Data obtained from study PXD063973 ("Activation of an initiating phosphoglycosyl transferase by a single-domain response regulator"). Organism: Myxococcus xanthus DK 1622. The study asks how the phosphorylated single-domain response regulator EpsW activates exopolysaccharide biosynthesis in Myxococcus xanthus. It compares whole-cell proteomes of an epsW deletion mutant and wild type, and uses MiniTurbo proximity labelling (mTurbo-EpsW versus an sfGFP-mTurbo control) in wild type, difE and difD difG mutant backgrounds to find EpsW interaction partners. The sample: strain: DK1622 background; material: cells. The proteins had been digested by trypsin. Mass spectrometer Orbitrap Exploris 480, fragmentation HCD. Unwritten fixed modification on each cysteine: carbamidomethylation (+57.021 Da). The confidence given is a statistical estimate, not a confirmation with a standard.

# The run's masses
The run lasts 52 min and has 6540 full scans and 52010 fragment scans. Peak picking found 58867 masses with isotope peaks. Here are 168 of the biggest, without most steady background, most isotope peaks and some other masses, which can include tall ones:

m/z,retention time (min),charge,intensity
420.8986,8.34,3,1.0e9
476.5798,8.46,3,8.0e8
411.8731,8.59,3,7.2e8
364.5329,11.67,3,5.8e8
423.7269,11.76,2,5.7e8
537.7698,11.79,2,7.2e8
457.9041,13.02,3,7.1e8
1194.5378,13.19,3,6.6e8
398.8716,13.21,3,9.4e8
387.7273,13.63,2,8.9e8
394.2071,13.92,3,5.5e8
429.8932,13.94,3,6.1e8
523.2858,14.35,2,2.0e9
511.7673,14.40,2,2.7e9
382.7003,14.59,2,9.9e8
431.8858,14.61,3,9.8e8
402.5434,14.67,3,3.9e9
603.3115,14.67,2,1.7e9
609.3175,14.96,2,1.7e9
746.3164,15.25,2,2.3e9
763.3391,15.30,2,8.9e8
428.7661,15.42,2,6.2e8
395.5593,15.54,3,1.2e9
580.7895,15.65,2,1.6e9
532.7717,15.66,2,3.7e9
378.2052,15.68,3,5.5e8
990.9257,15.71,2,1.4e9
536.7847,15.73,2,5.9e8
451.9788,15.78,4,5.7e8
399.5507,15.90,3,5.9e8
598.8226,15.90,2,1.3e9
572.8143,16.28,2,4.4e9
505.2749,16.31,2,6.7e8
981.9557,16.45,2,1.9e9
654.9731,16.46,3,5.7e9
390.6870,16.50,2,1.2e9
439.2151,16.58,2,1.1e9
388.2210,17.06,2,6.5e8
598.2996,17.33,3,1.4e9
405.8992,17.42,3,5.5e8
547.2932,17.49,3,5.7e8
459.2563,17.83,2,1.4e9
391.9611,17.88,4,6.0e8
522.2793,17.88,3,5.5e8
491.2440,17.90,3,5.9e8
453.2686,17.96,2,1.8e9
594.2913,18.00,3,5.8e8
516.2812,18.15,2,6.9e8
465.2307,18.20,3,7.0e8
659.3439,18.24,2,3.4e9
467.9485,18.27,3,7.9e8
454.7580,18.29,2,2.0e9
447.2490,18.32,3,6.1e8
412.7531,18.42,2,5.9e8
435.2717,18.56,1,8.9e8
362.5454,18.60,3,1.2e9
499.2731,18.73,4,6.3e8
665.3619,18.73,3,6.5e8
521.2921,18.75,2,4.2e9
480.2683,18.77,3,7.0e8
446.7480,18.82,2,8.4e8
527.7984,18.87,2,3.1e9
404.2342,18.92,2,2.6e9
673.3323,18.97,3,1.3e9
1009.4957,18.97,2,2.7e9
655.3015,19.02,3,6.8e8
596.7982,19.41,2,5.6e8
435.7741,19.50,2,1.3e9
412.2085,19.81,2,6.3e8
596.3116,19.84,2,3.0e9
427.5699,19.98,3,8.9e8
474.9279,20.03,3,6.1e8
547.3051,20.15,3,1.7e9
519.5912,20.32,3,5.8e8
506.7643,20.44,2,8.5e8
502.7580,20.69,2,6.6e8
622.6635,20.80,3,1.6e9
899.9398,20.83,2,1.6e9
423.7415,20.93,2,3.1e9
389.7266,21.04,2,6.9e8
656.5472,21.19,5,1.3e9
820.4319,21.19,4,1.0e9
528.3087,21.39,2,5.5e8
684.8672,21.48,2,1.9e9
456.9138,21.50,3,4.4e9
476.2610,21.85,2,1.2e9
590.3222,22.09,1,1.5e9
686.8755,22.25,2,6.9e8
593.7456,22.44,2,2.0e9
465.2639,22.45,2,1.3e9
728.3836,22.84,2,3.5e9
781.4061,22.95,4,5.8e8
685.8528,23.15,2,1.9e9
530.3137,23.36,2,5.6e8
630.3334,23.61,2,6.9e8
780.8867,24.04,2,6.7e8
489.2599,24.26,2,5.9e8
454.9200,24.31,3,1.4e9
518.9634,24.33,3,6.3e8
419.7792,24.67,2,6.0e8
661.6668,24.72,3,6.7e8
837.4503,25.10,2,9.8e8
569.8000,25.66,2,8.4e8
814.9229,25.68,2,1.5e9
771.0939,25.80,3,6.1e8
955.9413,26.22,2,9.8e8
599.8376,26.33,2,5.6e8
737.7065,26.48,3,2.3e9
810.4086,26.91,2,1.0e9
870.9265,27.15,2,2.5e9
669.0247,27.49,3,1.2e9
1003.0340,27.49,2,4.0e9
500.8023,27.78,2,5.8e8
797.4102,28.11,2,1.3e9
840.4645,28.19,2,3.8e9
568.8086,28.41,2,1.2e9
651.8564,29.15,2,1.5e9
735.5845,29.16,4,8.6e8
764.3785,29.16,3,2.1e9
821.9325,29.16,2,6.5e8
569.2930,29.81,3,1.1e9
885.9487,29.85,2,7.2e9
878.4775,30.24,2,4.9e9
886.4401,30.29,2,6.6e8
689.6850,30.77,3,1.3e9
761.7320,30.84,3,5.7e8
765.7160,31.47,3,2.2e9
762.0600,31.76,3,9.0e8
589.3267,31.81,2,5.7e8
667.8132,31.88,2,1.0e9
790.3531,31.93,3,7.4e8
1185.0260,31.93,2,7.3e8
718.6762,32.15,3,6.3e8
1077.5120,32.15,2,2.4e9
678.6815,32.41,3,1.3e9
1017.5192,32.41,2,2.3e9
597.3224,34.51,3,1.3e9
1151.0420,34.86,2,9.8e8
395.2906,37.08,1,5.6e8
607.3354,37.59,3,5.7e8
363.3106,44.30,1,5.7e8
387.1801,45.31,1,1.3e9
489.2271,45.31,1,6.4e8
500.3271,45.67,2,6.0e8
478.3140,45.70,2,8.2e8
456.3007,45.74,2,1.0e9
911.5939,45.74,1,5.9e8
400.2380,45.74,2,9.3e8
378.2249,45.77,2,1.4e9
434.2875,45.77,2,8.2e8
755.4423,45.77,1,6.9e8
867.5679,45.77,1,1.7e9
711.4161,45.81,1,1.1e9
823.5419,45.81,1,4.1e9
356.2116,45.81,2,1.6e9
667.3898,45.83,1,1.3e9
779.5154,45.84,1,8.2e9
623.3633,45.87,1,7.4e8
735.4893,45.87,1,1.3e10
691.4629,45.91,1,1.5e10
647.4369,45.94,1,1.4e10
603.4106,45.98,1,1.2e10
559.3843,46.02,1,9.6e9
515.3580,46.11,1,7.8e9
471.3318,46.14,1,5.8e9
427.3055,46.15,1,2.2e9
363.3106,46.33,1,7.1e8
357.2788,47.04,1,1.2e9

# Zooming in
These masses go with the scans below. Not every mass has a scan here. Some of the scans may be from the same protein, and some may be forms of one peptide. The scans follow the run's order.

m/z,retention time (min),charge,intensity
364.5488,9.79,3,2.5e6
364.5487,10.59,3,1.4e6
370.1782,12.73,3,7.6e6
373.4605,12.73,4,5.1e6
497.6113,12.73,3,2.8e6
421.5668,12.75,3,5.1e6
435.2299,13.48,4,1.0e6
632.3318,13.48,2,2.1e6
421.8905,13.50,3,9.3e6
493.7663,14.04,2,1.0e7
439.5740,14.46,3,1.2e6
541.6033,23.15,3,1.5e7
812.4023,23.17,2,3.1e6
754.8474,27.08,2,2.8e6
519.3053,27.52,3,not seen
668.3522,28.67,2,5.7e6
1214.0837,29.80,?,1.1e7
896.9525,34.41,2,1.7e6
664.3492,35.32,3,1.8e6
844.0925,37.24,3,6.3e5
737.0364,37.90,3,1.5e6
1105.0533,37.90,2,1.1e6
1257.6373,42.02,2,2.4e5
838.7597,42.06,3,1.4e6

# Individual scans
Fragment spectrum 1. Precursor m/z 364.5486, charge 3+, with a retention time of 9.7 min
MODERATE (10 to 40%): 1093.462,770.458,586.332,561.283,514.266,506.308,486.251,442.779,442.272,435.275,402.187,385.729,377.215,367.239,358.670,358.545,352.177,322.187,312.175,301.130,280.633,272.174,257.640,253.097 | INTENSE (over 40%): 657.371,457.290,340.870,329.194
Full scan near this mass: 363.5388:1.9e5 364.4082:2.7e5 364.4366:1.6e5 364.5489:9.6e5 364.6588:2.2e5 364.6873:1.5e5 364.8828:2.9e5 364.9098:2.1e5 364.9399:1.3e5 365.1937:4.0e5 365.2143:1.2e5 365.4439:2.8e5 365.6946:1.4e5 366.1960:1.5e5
Peak assignments: 322.187 is y2, 435.275 is y3, 506.308 is y4, 586.332 is b6, 657.371 is b7, 329.194 is b7++, 770.458 is b8, 385.729 is b8++, 377.215 is b8-NH3++, 358.545 is precursor-H2O+++
Putative peptide: ISARSAAIFR (high, 90%)

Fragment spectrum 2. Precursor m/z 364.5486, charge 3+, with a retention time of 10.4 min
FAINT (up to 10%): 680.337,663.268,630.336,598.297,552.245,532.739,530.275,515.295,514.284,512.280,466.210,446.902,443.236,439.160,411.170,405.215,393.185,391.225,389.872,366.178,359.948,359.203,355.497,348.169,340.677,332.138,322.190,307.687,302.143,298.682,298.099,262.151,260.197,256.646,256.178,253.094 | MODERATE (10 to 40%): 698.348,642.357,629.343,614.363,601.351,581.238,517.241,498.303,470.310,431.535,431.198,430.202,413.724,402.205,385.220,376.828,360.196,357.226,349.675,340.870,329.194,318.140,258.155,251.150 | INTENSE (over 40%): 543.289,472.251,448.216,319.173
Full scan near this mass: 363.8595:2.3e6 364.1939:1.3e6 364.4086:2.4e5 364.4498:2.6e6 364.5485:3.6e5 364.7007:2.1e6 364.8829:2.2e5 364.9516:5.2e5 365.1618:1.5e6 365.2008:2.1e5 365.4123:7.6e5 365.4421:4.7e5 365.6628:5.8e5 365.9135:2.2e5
Peak assignments: 322.190 is y2, 515.295 is b5, 258.155 is b5++, 329.194 is b7++
Putative peptide: ISARSAAIFR (moderate, 80%)
Probable second peptide in the scan: SRLDAVEGSR [z=3] - 262.151 is y2, 319.173 is y3, 357.226 is b3, 448.216 is y4, 472.251 is b4, 543.289 is b5, 642.357 is b6

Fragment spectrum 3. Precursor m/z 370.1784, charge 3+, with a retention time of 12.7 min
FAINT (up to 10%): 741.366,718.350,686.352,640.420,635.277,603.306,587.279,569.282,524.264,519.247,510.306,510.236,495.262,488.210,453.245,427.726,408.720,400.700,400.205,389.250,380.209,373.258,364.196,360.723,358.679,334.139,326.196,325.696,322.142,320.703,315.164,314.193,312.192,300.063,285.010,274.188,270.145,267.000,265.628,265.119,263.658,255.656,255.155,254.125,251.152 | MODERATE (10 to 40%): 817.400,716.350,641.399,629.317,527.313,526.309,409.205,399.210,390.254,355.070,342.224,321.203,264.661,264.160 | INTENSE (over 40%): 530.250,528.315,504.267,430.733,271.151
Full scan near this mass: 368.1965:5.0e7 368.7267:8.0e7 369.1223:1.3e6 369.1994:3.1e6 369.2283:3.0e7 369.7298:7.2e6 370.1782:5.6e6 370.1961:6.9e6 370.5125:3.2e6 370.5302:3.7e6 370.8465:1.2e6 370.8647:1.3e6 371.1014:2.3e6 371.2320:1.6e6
Peak assignments: 399.210 is y3, 530.250 is y4, 265.628 is y4++, 629.317 is y5, 315.164 is y5++, 716.350 is y6, 358.679 is y6++, 817.400 is y7, 409.205 is y7++, 519.247 is y9++, 510.236 is y9-H2O++, 322.142 is internal-GYT
Putative peptide: AGYTSVMSHR (very high, 99%)

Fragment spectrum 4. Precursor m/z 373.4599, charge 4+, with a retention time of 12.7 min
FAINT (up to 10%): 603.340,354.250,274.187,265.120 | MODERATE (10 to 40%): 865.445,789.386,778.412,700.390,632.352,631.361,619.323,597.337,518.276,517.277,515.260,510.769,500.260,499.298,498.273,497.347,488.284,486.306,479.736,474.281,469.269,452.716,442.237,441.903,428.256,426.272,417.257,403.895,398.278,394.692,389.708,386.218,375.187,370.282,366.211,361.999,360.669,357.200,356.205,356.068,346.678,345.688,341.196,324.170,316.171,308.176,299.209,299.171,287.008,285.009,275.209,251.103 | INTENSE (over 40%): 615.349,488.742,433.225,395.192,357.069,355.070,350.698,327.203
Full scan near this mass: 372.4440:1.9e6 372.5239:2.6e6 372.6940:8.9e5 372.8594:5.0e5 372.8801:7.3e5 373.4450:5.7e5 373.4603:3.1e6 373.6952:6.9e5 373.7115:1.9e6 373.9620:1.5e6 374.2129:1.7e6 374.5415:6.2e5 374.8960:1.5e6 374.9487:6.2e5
Peak assignments: 275.209 is y2, 486.306 is y4, 615.349 is y5, 308.176 is y5++, 778.412 is y6, 389.708 is y6++, 865.445 is y7, 433.225 is y7++, 398.278 is b4, 497.347 is b5, 354.250 is y3-H2O, 597.337 is y5-H2O, 299.171 is y5-H2O++, 488.742 is y8-H2O++, 370.282 is a4, 299.209 is internal-KGL
Putative peptide: VKGLVESYENPKK (very high, 99%)

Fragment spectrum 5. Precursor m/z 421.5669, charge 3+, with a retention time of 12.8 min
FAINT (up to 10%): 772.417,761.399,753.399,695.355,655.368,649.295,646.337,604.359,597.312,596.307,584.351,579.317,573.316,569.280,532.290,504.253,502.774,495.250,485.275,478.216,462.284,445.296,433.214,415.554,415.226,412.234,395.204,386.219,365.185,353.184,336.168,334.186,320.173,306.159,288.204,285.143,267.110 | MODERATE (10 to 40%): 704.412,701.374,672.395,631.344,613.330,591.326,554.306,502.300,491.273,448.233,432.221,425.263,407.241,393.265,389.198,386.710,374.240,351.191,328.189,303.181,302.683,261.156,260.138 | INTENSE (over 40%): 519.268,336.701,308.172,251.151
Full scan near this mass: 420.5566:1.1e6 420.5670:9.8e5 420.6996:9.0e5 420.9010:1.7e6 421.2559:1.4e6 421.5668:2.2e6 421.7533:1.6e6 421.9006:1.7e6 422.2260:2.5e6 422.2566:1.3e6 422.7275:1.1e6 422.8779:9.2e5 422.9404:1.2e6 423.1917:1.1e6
Peak assignments: 261.156 is y2, 374.240 is y3, 502.300 is y4, 631.344 is y5, 320.173 is b2, 448.233 is b3, 519.268 is b4, 260.138 is b4++, 761.399 is b6, 485.275 is y4-NH3, 613.330 is y5-H2O, 491.273 is a4
Putative peptide: YRQAIEQLNK (very high, 99%)
Probable second peptide in the scan: AAFEHLR [z=2] - 288.204 is y2, 425.263 is y3, 554.306 is y4, 701.374 is y5, 772.417 is y6

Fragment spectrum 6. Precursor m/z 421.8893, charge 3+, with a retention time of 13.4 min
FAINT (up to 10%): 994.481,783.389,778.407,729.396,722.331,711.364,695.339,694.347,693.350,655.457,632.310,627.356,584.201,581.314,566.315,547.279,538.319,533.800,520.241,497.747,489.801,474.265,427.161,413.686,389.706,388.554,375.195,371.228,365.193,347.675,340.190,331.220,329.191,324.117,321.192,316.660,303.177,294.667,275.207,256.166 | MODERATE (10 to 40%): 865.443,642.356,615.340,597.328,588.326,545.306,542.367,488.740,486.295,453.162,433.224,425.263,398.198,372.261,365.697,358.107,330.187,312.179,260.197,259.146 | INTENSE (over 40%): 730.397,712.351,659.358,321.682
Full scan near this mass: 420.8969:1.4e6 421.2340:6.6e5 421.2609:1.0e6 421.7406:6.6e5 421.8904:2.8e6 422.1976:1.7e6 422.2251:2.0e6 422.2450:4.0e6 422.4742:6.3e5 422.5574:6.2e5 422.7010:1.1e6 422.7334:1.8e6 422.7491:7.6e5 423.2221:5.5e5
Compared with scan 4, the neutral mass is about 227.16 Da lighter. Recurring here: scan 4's y2, y4, y5, y6, y6++, y7 and y7++.
Peak assignments: 275.207 is y2, 372.261 is y3, 486.295 is y4, 615.340 is y5, 778.407 is y6, 389.706 is y6++, 865.443 is y7, 433.224 is y7++, 994.481 is y8, 497.747 is y8++, 547.279 is y9++, 597.328 is y5-H2O, 488.740 is y8-H2O++
Putative peptide: GLVESYENPKK (very high, 99%)
Probable second peptide in the scan: LAAYLHR [z=2] - 256.166 is b3, 312.179 is y2, 425.263 is y3, 588.326 is y4, 659.358 is y5, 730.397 is y6

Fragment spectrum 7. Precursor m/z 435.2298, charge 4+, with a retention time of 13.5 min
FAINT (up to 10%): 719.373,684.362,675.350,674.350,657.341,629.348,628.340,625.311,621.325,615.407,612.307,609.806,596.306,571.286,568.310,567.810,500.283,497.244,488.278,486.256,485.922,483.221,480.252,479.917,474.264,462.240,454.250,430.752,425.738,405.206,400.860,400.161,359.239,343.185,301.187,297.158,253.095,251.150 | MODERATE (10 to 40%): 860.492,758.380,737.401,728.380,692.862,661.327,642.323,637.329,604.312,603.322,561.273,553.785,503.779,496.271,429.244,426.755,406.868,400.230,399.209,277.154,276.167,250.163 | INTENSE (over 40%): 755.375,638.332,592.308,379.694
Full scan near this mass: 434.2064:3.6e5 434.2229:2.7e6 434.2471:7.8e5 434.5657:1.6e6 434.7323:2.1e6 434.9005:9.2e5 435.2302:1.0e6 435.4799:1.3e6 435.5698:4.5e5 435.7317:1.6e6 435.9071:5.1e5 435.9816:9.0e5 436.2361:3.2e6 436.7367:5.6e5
Peak assignments: 359.239 is y3, 488.278 is y4, 603.322 is y5, 571.286 is b6, 568.310 is b11++, 604.312 is y11-NH3++, 496.271 is b5-H2O, 497.244 is b5-NH3
Putative peptide: NARTAGRPDVPDEALR (very low, 25%)

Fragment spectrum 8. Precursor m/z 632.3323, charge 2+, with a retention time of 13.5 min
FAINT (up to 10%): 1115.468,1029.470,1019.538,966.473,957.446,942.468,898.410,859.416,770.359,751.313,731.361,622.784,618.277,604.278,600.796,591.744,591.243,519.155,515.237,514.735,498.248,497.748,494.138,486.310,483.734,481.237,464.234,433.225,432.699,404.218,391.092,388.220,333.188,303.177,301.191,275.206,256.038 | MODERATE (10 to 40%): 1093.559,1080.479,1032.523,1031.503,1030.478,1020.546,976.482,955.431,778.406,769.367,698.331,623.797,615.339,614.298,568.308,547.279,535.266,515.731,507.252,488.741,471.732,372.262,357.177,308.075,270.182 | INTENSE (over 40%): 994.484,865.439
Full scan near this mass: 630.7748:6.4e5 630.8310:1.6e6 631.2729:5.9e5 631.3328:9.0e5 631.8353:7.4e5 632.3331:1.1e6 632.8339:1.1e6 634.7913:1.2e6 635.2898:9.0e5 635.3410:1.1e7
The same neutral mass as scan 6, at another charge and at about the same time. Recurring here: that scan's y3, y5, y6, y7, y7++, y8, y8++ and y9++.
Peak assignments: 275.206 is y2, 372.262 is y3, 486.310 is y4, 615.339 is y5, 778.406 is y6, 865.439 is y7, 433.225 is y7++, 994.484 is y8, 497.748 is y8++, 1093.559 is y9, 547.279 is y9++, 270.182 is b3, 976.482 is y8-H2O, 488.741 is y8-H2O++, 498.248 is y8++ 13C
Putative peptide: GLVESYENPKK (very high, 99%)

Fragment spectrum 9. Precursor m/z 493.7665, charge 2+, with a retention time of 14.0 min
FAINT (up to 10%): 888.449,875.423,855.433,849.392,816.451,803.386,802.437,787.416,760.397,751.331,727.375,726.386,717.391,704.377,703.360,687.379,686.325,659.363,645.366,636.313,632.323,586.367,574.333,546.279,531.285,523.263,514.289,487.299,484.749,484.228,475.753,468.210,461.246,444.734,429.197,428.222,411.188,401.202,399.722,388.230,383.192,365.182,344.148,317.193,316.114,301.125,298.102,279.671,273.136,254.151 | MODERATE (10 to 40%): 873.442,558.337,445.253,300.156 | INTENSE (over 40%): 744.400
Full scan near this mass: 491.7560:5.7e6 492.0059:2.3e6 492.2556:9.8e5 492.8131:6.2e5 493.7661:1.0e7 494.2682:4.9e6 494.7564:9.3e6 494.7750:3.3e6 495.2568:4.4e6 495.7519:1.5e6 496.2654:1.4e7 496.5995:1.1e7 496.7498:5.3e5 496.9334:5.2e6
Peak assignments: 317.193 is y3, 388.230 is y4, 445.253 is y5, 558.337 is y6, 279.671 is y6++, 687.379 is y7, 744.400 is y8, 873.442 is y9, 300.156 is b3, 429.197 is b4, 428.222 is y5-NH3, 726.386 is y8-H2O, 727.375 is y8-NH3, 855.433 is y9-H2O, 411.188 is b4-H2O, 401.202 is a4, 298.102 is internal-EGE-H2O, 316.114 is internal-EGE
Putative peptide: IEGELGAAAR (very high, 99%)

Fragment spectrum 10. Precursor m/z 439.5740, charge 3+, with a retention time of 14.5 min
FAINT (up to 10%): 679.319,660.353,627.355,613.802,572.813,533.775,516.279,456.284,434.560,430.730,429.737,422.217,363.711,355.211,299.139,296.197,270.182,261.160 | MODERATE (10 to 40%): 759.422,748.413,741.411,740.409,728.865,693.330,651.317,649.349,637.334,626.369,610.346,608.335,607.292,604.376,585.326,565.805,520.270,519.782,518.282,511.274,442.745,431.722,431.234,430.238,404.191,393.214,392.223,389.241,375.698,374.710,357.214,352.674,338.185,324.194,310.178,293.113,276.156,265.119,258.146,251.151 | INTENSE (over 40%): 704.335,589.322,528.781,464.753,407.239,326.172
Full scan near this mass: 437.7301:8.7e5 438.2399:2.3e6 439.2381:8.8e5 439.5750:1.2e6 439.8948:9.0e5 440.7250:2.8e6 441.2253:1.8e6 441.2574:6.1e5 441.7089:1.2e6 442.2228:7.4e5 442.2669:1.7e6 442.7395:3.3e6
Peak assignments: 407.239 is y8++, 464.753 is y9++, 528.781 is y10++, 585.326 is y11++, 261.160 is b2, 519.782 is y10-H2O++, 520.270 is y10-NH3++
Putative peptide: FLQDTGGVPARR (high, 90%)
Probable second peptide in the scan: NADKQGLAELEK [z=3] - 276.156 is y2, 389.241 is y3, 518.282 is y4, 589.322 is y5, 759.422 is y7

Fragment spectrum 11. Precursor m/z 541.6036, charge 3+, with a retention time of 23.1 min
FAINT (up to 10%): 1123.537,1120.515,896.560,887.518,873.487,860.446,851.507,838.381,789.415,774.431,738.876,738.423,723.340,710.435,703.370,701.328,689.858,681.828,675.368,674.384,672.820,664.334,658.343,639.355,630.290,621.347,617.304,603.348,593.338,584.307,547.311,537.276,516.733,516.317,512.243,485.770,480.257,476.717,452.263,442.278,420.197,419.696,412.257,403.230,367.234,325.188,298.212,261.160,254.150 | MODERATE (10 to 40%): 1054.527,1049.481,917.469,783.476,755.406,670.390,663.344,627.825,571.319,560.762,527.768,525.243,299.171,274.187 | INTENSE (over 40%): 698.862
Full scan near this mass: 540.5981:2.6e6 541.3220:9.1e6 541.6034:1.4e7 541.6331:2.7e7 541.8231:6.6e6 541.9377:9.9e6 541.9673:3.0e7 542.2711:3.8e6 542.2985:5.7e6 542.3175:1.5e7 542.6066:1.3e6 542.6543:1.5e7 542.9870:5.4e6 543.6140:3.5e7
Peak assignments: 630.290 is y4, 701.328 is y5, 838.381 is y6, 419.696 is y6++, 476.717 is y7++, 1049.481 is y8, 525.243 is y8++, 1120.515 is y9, 560.762 is y9++, 617.304 is y10++, 681.828 is y11++, 261.160 is b2, 516.733 is y8-NH3++, 672.820 is y11-H2O++, 420.197 is y6++ 13C
Putative peptide: FLELAPNHAYYER (very high, 99%)
Probable second peptide in the scan: LLAASLHGADASLEVR [z=3] - 274.187 is y2, 298.212 is b3, 403.230 is y3, 516.317 is y4, 603.348 is y5, 674.384 is y6, 789.415 is y7, 860.446 is y8, 917.469 is y9, 1054.527 is y10

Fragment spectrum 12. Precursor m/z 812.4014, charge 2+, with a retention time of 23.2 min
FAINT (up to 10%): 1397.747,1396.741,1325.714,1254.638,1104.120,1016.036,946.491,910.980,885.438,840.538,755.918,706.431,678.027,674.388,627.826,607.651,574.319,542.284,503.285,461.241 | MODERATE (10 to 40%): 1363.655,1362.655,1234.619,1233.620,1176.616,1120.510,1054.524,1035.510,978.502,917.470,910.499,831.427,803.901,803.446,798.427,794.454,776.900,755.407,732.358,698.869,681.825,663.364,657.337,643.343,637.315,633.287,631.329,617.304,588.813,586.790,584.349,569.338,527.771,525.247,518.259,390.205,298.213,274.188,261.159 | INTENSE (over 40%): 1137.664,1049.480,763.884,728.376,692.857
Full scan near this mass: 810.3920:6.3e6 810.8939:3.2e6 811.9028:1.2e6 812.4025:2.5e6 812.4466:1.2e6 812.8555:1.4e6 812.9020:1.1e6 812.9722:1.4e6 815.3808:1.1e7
Peak assignments: 1049.480 is y8, 525.247 is y8++, 1120.510 is y9, 1233.620 is y10, 617.304 is y10++, 1362.655 is y11, 681.825 is y11++, 261.159 is b2, 390.205 is b3, 503.285 is b4, 574.319 is b5, 1234.619 is y10 13C, 1363.655 is y11 13C
Putative peptide: FLELAPNHAYYER selected as M+1 (low, 40%)

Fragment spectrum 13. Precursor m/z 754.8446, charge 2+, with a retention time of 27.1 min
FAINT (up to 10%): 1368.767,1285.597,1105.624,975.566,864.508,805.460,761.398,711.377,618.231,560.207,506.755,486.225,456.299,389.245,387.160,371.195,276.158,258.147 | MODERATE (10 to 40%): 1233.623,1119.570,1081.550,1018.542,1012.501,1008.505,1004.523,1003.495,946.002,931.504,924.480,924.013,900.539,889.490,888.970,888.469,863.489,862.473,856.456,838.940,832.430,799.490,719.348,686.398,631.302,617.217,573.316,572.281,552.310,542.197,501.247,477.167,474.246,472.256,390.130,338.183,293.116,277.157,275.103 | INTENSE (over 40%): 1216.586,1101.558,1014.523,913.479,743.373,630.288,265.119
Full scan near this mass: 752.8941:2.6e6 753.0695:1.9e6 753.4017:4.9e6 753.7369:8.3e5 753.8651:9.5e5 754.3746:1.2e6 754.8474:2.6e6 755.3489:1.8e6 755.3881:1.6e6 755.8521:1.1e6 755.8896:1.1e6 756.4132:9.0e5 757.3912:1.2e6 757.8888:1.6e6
Peak assignments: 338.183 is y2, 501.247 is y3, 630.288 is y4, 743.373 is y5, 856.456 is y6, 913.479 is y7, 1014.523 is y8, 1101.558 is y9, 1216.586 is y10, 293.116 is b2, 275.103 is b2-H2O, 390.130 is b3-H2O, 477.167 is b4-H2O, 265.119 is a2
Putative peptide: EYDSTGLLEYYR (high, 90%)

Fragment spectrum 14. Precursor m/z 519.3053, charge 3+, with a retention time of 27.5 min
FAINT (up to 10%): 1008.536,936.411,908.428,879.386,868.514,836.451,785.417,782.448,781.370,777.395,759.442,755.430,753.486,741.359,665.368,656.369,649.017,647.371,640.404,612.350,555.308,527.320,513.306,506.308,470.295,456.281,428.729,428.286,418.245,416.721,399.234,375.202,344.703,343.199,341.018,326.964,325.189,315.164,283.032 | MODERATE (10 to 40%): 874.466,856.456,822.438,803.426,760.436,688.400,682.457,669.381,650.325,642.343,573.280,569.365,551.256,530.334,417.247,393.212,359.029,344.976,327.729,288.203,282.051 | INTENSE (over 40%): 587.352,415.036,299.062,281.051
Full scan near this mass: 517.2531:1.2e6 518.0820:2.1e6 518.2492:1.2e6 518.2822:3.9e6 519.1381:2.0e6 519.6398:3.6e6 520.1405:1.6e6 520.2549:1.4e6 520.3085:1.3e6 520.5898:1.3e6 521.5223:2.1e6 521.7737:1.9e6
Peak assignments: 288.203 is y2, 417.247 is y3, 530.334 is y4, 587.352 is y5, 688.400 is y6, 344.703 is y6++, 803.426 is y7, 874.466 is y8, 665.368 is y12++, 470.295 is b4, 569.365 is b5, 682.457 is b6, 753.486 is b7, 868.514 is b8, 399.234 is y3-H2O, 785.417 is y7-H2O, 393.212 is y7-H2O++, 856.456 is y8-H2O, 428.729 is y8-H2O++, 656.369 is y12-H2O++, 513.306 is precursor-H2O+++, 343.199 is internal-KDV, 456.281 is internal-LKDV
Putative peptide: ILKDVIADTGIELR (very high, 99%)

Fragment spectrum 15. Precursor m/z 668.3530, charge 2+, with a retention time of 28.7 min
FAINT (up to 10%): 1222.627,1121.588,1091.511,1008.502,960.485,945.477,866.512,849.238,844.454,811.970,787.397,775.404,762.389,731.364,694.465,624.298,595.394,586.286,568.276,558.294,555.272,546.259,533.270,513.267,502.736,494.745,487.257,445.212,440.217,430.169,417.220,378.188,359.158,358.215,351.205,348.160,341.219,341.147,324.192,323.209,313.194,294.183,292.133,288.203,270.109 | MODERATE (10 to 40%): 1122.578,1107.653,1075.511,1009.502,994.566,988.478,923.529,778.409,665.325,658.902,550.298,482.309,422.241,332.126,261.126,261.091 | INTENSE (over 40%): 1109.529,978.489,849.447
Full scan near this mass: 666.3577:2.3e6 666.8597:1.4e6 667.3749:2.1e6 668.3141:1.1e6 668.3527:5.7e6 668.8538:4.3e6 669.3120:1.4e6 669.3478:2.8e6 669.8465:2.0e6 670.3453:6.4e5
Peak assignments: 294.183 is y2, 351.205 is y3, 422.241 is y4, 550.298 is y5, 665.325 is y6, 778.409 is y7, 849.447 is y8, 978.489 is y9, 1109.529 is y10, 555.272 is y10++, 1222.627 is y11, 358.215 is b3, 487.257 is b4, 558.294 is b5, 533.270 is y5-NH3, 960.485 is y9-H2O, 1091.511 is y10-H2O, 546.259 is y10-H2O++, 261.091 is internal-ME, 332.126 is internal-MEA, 445.212 is internal-IMEA
Putative peptide: LIMEAIDQAGFK (very high, 99%)

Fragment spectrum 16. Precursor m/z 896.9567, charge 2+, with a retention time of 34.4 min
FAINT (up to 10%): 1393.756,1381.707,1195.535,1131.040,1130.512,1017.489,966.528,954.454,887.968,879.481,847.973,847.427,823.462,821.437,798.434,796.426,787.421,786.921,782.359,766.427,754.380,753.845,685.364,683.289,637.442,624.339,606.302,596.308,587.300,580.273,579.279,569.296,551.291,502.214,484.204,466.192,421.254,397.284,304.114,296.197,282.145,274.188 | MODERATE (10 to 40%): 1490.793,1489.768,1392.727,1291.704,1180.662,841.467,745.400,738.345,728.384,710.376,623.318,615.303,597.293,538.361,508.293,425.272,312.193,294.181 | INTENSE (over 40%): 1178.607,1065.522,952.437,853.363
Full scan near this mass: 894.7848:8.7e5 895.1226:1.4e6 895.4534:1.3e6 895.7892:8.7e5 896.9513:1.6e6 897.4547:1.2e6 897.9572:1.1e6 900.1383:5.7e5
Peak assignments: 274.188 is y2, 421.254 is y3, 508.293 is y4, 623.318 is y5, 738.345 is y6, 853.363 is y7, 952.437 is y8, 1065.522 is y9, 1178.607 is y10, 1291.704 is y11, 1392.727 is y12, 1489.768 is y13, 745.400 is y13++, 304.114 is b3, 502.214 is b5, 615.303 is b6, 728.384 is b7, 841.467 is b8, 786.921 is y14-H2O++, 787.421 is y14-NH3++, 484.204 is b5-H2O, 597.293 is b6-H2O, 710.376 is b7-H2O, 823.462 is b8-H2O, 587.300 is a6, 294.181 is internal-PTL-H2O, 312.193 is internal-PTL, 538.361 is internal-PTLLL
Putative peptide: SDTPTLLLVDDDSFVR (high, 90%)

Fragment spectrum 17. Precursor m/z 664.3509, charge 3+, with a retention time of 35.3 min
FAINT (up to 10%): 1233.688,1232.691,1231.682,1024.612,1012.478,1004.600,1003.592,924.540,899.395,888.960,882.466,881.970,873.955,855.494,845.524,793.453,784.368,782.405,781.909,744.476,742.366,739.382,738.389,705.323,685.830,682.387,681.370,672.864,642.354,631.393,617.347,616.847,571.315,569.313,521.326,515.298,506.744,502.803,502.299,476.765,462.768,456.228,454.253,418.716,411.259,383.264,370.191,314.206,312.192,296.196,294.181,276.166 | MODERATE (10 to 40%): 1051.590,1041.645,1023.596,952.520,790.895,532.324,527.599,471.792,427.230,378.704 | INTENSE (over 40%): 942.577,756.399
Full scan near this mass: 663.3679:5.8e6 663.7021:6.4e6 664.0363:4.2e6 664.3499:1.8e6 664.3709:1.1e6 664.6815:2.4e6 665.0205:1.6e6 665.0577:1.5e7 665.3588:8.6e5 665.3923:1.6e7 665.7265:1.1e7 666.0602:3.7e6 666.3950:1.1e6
Peak assignments: 276.166 is y2, 784.368 is y8, 899.395 is y9, 1012.478 is y10, 506.744 is y10++, 685.830 is y13++, 742.366 is y14++, 790.895 is y15++, 888.960 is y17++, 312.192 is b3, 411.259 is b4, 294.181 is b3-H2O, 756.399 is b15-H2O++, 383.264 is a4, 456.228 is internal-PLMN, 569.313 is internal-PLMNI
Putative peptide: TLPVPLMNILN[+0.9840]GGAHADTR (very high, 98%)

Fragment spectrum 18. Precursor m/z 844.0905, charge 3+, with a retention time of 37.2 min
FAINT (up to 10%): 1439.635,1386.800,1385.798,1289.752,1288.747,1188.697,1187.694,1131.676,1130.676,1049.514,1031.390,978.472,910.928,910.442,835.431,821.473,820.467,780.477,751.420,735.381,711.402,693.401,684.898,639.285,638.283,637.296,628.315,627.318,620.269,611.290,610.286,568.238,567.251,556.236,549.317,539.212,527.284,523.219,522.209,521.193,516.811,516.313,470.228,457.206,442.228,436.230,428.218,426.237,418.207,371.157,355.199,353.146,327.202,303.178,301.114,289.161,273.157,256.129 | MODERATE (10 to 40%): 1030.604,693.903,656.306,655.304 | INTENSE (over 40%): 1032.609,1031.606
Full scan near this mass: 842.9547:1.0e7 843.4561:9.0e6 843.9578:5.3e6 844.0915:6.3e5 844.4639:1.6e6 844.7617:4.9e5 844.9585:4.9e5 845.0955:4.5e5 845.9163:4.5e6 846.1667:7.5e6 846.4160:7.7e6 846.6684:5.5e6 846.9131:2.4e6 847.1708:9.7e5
Peak assignments: 303.178 is y2, 418.207 is y3, 735.381 is y6, 978.472 is y8, 1049.514 is y9, 910.442 is y17++, 428.218 is b4, 527.284 is b5, 711.402 is b7, 693.401 is b7-H2O
Putative peptide: NVVDVLAPSLVGMDAADQFAVDQR (low, 55%); or NVVDVLAPALVGM[+15.9949]DAADQFAVDQR (very low, 30%)
Another sequence also explains some of the peaks.

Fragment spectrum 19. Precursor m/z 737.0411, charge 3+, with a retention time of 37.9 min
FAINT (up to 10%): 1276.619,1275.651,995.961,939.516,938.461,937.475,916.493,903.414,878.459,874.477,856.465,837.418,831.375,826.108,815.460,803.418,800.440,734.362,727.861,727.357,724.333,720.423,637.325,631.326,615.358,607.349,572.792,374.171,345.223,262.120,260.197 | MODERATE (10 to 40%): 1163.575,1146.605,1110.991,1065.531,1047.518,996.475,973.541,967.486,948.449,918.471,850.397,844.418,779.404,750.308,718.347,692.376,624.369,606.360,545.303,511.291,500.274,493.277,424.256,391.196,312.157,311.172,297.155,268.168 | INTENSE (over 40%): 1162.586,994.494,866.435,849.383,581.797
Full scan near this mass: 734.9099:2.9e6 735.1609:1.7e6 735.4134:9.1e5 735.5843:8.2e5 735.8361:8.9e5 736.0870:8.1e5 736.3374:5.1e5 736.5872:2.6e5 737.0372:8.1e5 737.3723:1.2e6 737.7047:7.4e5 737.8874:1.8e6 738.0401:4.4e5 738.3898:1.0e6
Peak assignments: 345.223 is y3, 545.303 is y5, 692.376 is y6, 779.404 is y7, 866.435 is y8, 937.475 is y9, 994.494 is y10, 1065.531 is y11, 1162.586 is y12, 581.797 is y12++, 631.326 is y13++, 718.347 is b6, 849.383 is b7, 948.449 is b8, 1047.518 is b9, 572.792 is y12-H2O++, 831.375 is b7-H2O, 268.168 is internal-VPA, 297.155 is internal-PAGA
Putative peptide: VDVQEFMVVPAGASSFAEGLR (high, 90%)

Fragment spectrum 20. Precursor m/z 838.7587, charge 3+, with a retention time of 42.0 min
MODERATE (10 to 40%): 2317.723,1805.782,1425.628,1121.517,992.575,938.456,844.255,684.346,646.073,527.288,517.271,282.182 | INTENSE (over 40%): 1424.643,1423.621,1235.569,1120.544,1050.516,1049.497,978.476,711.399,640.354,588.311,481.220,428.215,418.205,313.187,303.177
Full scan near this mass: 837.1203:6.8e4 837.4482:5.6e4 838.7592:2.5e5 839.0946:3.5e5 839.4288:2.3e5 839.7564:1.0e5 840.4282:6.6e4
Peak assignments: 303.177 is y2, 418.205 is y3, 517.271 is y4, 588.311 is y5, 978.476 is y8, 1049.497 is y9, 1120.544 is y10, 1235.569 is y11, 1423.621 is y13, 313.187 is b3, 428.215 is b4, 527.288 is b5, 640.354 is b6, 711.399 is b7, 992.575 is b10, 481.220 is y8-NH3++, 282.182 is internal-LAP
Putative peptide: NVVDVLAPALVGMDAADQFAVDQR (very high, 99%)

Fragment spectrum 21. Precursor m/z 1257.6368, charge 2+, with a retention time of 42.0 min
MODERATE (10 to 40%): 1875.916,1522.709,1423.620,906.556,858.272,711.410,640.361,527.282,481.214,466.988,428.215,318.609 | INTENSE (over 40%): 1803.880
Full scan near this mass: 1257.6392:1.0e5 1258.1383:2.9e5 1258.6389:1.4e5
The same neutral mass as scan 20, in a different charge state and at about the same time. Recurring here: scan 20's b4, b5, b6, b7 and y13.
Peak assignments: 1423.620 is y13, 1522.709 is y14, 1803.880 is y17, 428.215 is b4, 527.282 is b5, 640.361 is b6, 711.410 is b7
Putative peptide: NVVDVLAPALVGMDAADQFAVDQR (high, 90%)

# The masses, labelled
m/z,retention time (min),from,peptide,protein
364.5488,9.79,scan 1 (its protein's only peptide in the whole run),ISARSAAIFR,Helix-turn-helix transcriptional regulator (A0A7Y4IEJ3) (rests on one peptide)
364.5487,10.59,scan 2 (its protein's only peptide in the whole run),ISARSAAIFR (uncertain),"Helix-turn-helix transcriptional regulator (A0A7Y4IEJ3), if the peptide is right (rests on one peptide)"
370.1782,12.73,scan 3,AGYTSVMSHR,eno
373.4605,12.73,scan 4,VKGLVESYENPKK,FHA domain/tetratricopeptide repeat protein (Q1D0U3)
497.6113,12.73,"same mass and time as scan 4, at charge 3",VKGLVESYENPKK,FHA domain/tetratricopeptide repeat protein (Q1D0U3)
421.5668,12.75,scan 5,YRQAIEQLNK,FHA domain/tetratricopeptide repeat protein (Q1D0U3)
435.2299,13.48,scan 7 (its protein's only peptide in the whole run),NARTAGRPDVPDEALR (only a guess),"Symporter (A0A7Y4MQC3), if the peptide is right (rests on one peptide)"
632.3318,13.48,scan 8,GLVESYENPKK,FHA domain/tetratricopeptide repeat protein (Q1D0U3)
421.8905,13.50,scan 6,GLVESYENPKK,FHA domain/tetratricopeptide repeat protein (Q1D0U3)
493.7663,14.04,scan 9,IEGELGAAAR,eno
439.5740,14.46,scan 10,FLQDTGGVPARR,Chemotaxis MotB protein (Q1CWS3)
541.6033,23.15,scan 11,FLELAPNHAYYER,FHA domain/tetratricopeptide repeat protein (Q1D0U3)
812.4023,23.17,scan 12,FLELAPNHAYYER selected as M+1 (only a guess),"FHA domain/tetratricopeptide repeat protein (Q1D0U3), if the peptide is right"
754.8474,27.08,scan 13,EYDSTGLLEYYR,eno
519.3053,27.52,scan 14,ILKDVIADTGIELR,Response regulator (Q1CZM6)
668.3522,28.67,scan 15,LIMEAIDQAGFK,eno
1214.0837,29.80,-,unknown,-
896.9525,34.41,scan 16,SDTPTLLLVDDDSFVR,Response regulator (Q1CZM6)
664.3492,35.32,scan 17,TLPVPLMNILN[+0.9840]GGAHADTR,eno
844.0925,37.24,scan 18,NVVDVLAPSLVGMDAADQFAVDQR (uncertain),-
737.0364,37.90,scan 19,VDVQEFMVVPAGASSFAEGLR,eno
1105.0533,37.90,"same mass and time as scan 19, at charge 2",VDVQEFMVVPAGASSFAEGLR,eno
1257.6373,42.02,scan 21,NVVDVLAPALVGMDAADQFAVDQR,eno
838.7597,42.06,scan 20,NVVDVLAPALVGMDAADQFAVDQR,eno

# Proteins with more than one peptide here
- Scans 3, 9, 13, 15, 17, 19, 20 and 21: 7 peptides of Enolase (eno, Q1D401). These scans cover residues 70-93, 141-180, 221-232, 264-275, 359-368 and 409-418 of its 432 residues.
- Scans 4, 5, 6, 8 and 11: 4 peptides of FHA domain/tetratricopeptide repeat protein (MXAN_5591, Q1D0U3). These scans cover residues 505-514 and 549-574 of its 574 residues. Scan 12 may belong here too.
- Scans 14 and 16: 2 peptides of Response regulator (MXAN_6012, Q1CZM6). These scans cover residues 2-17 and 19-32 of its 124 residues.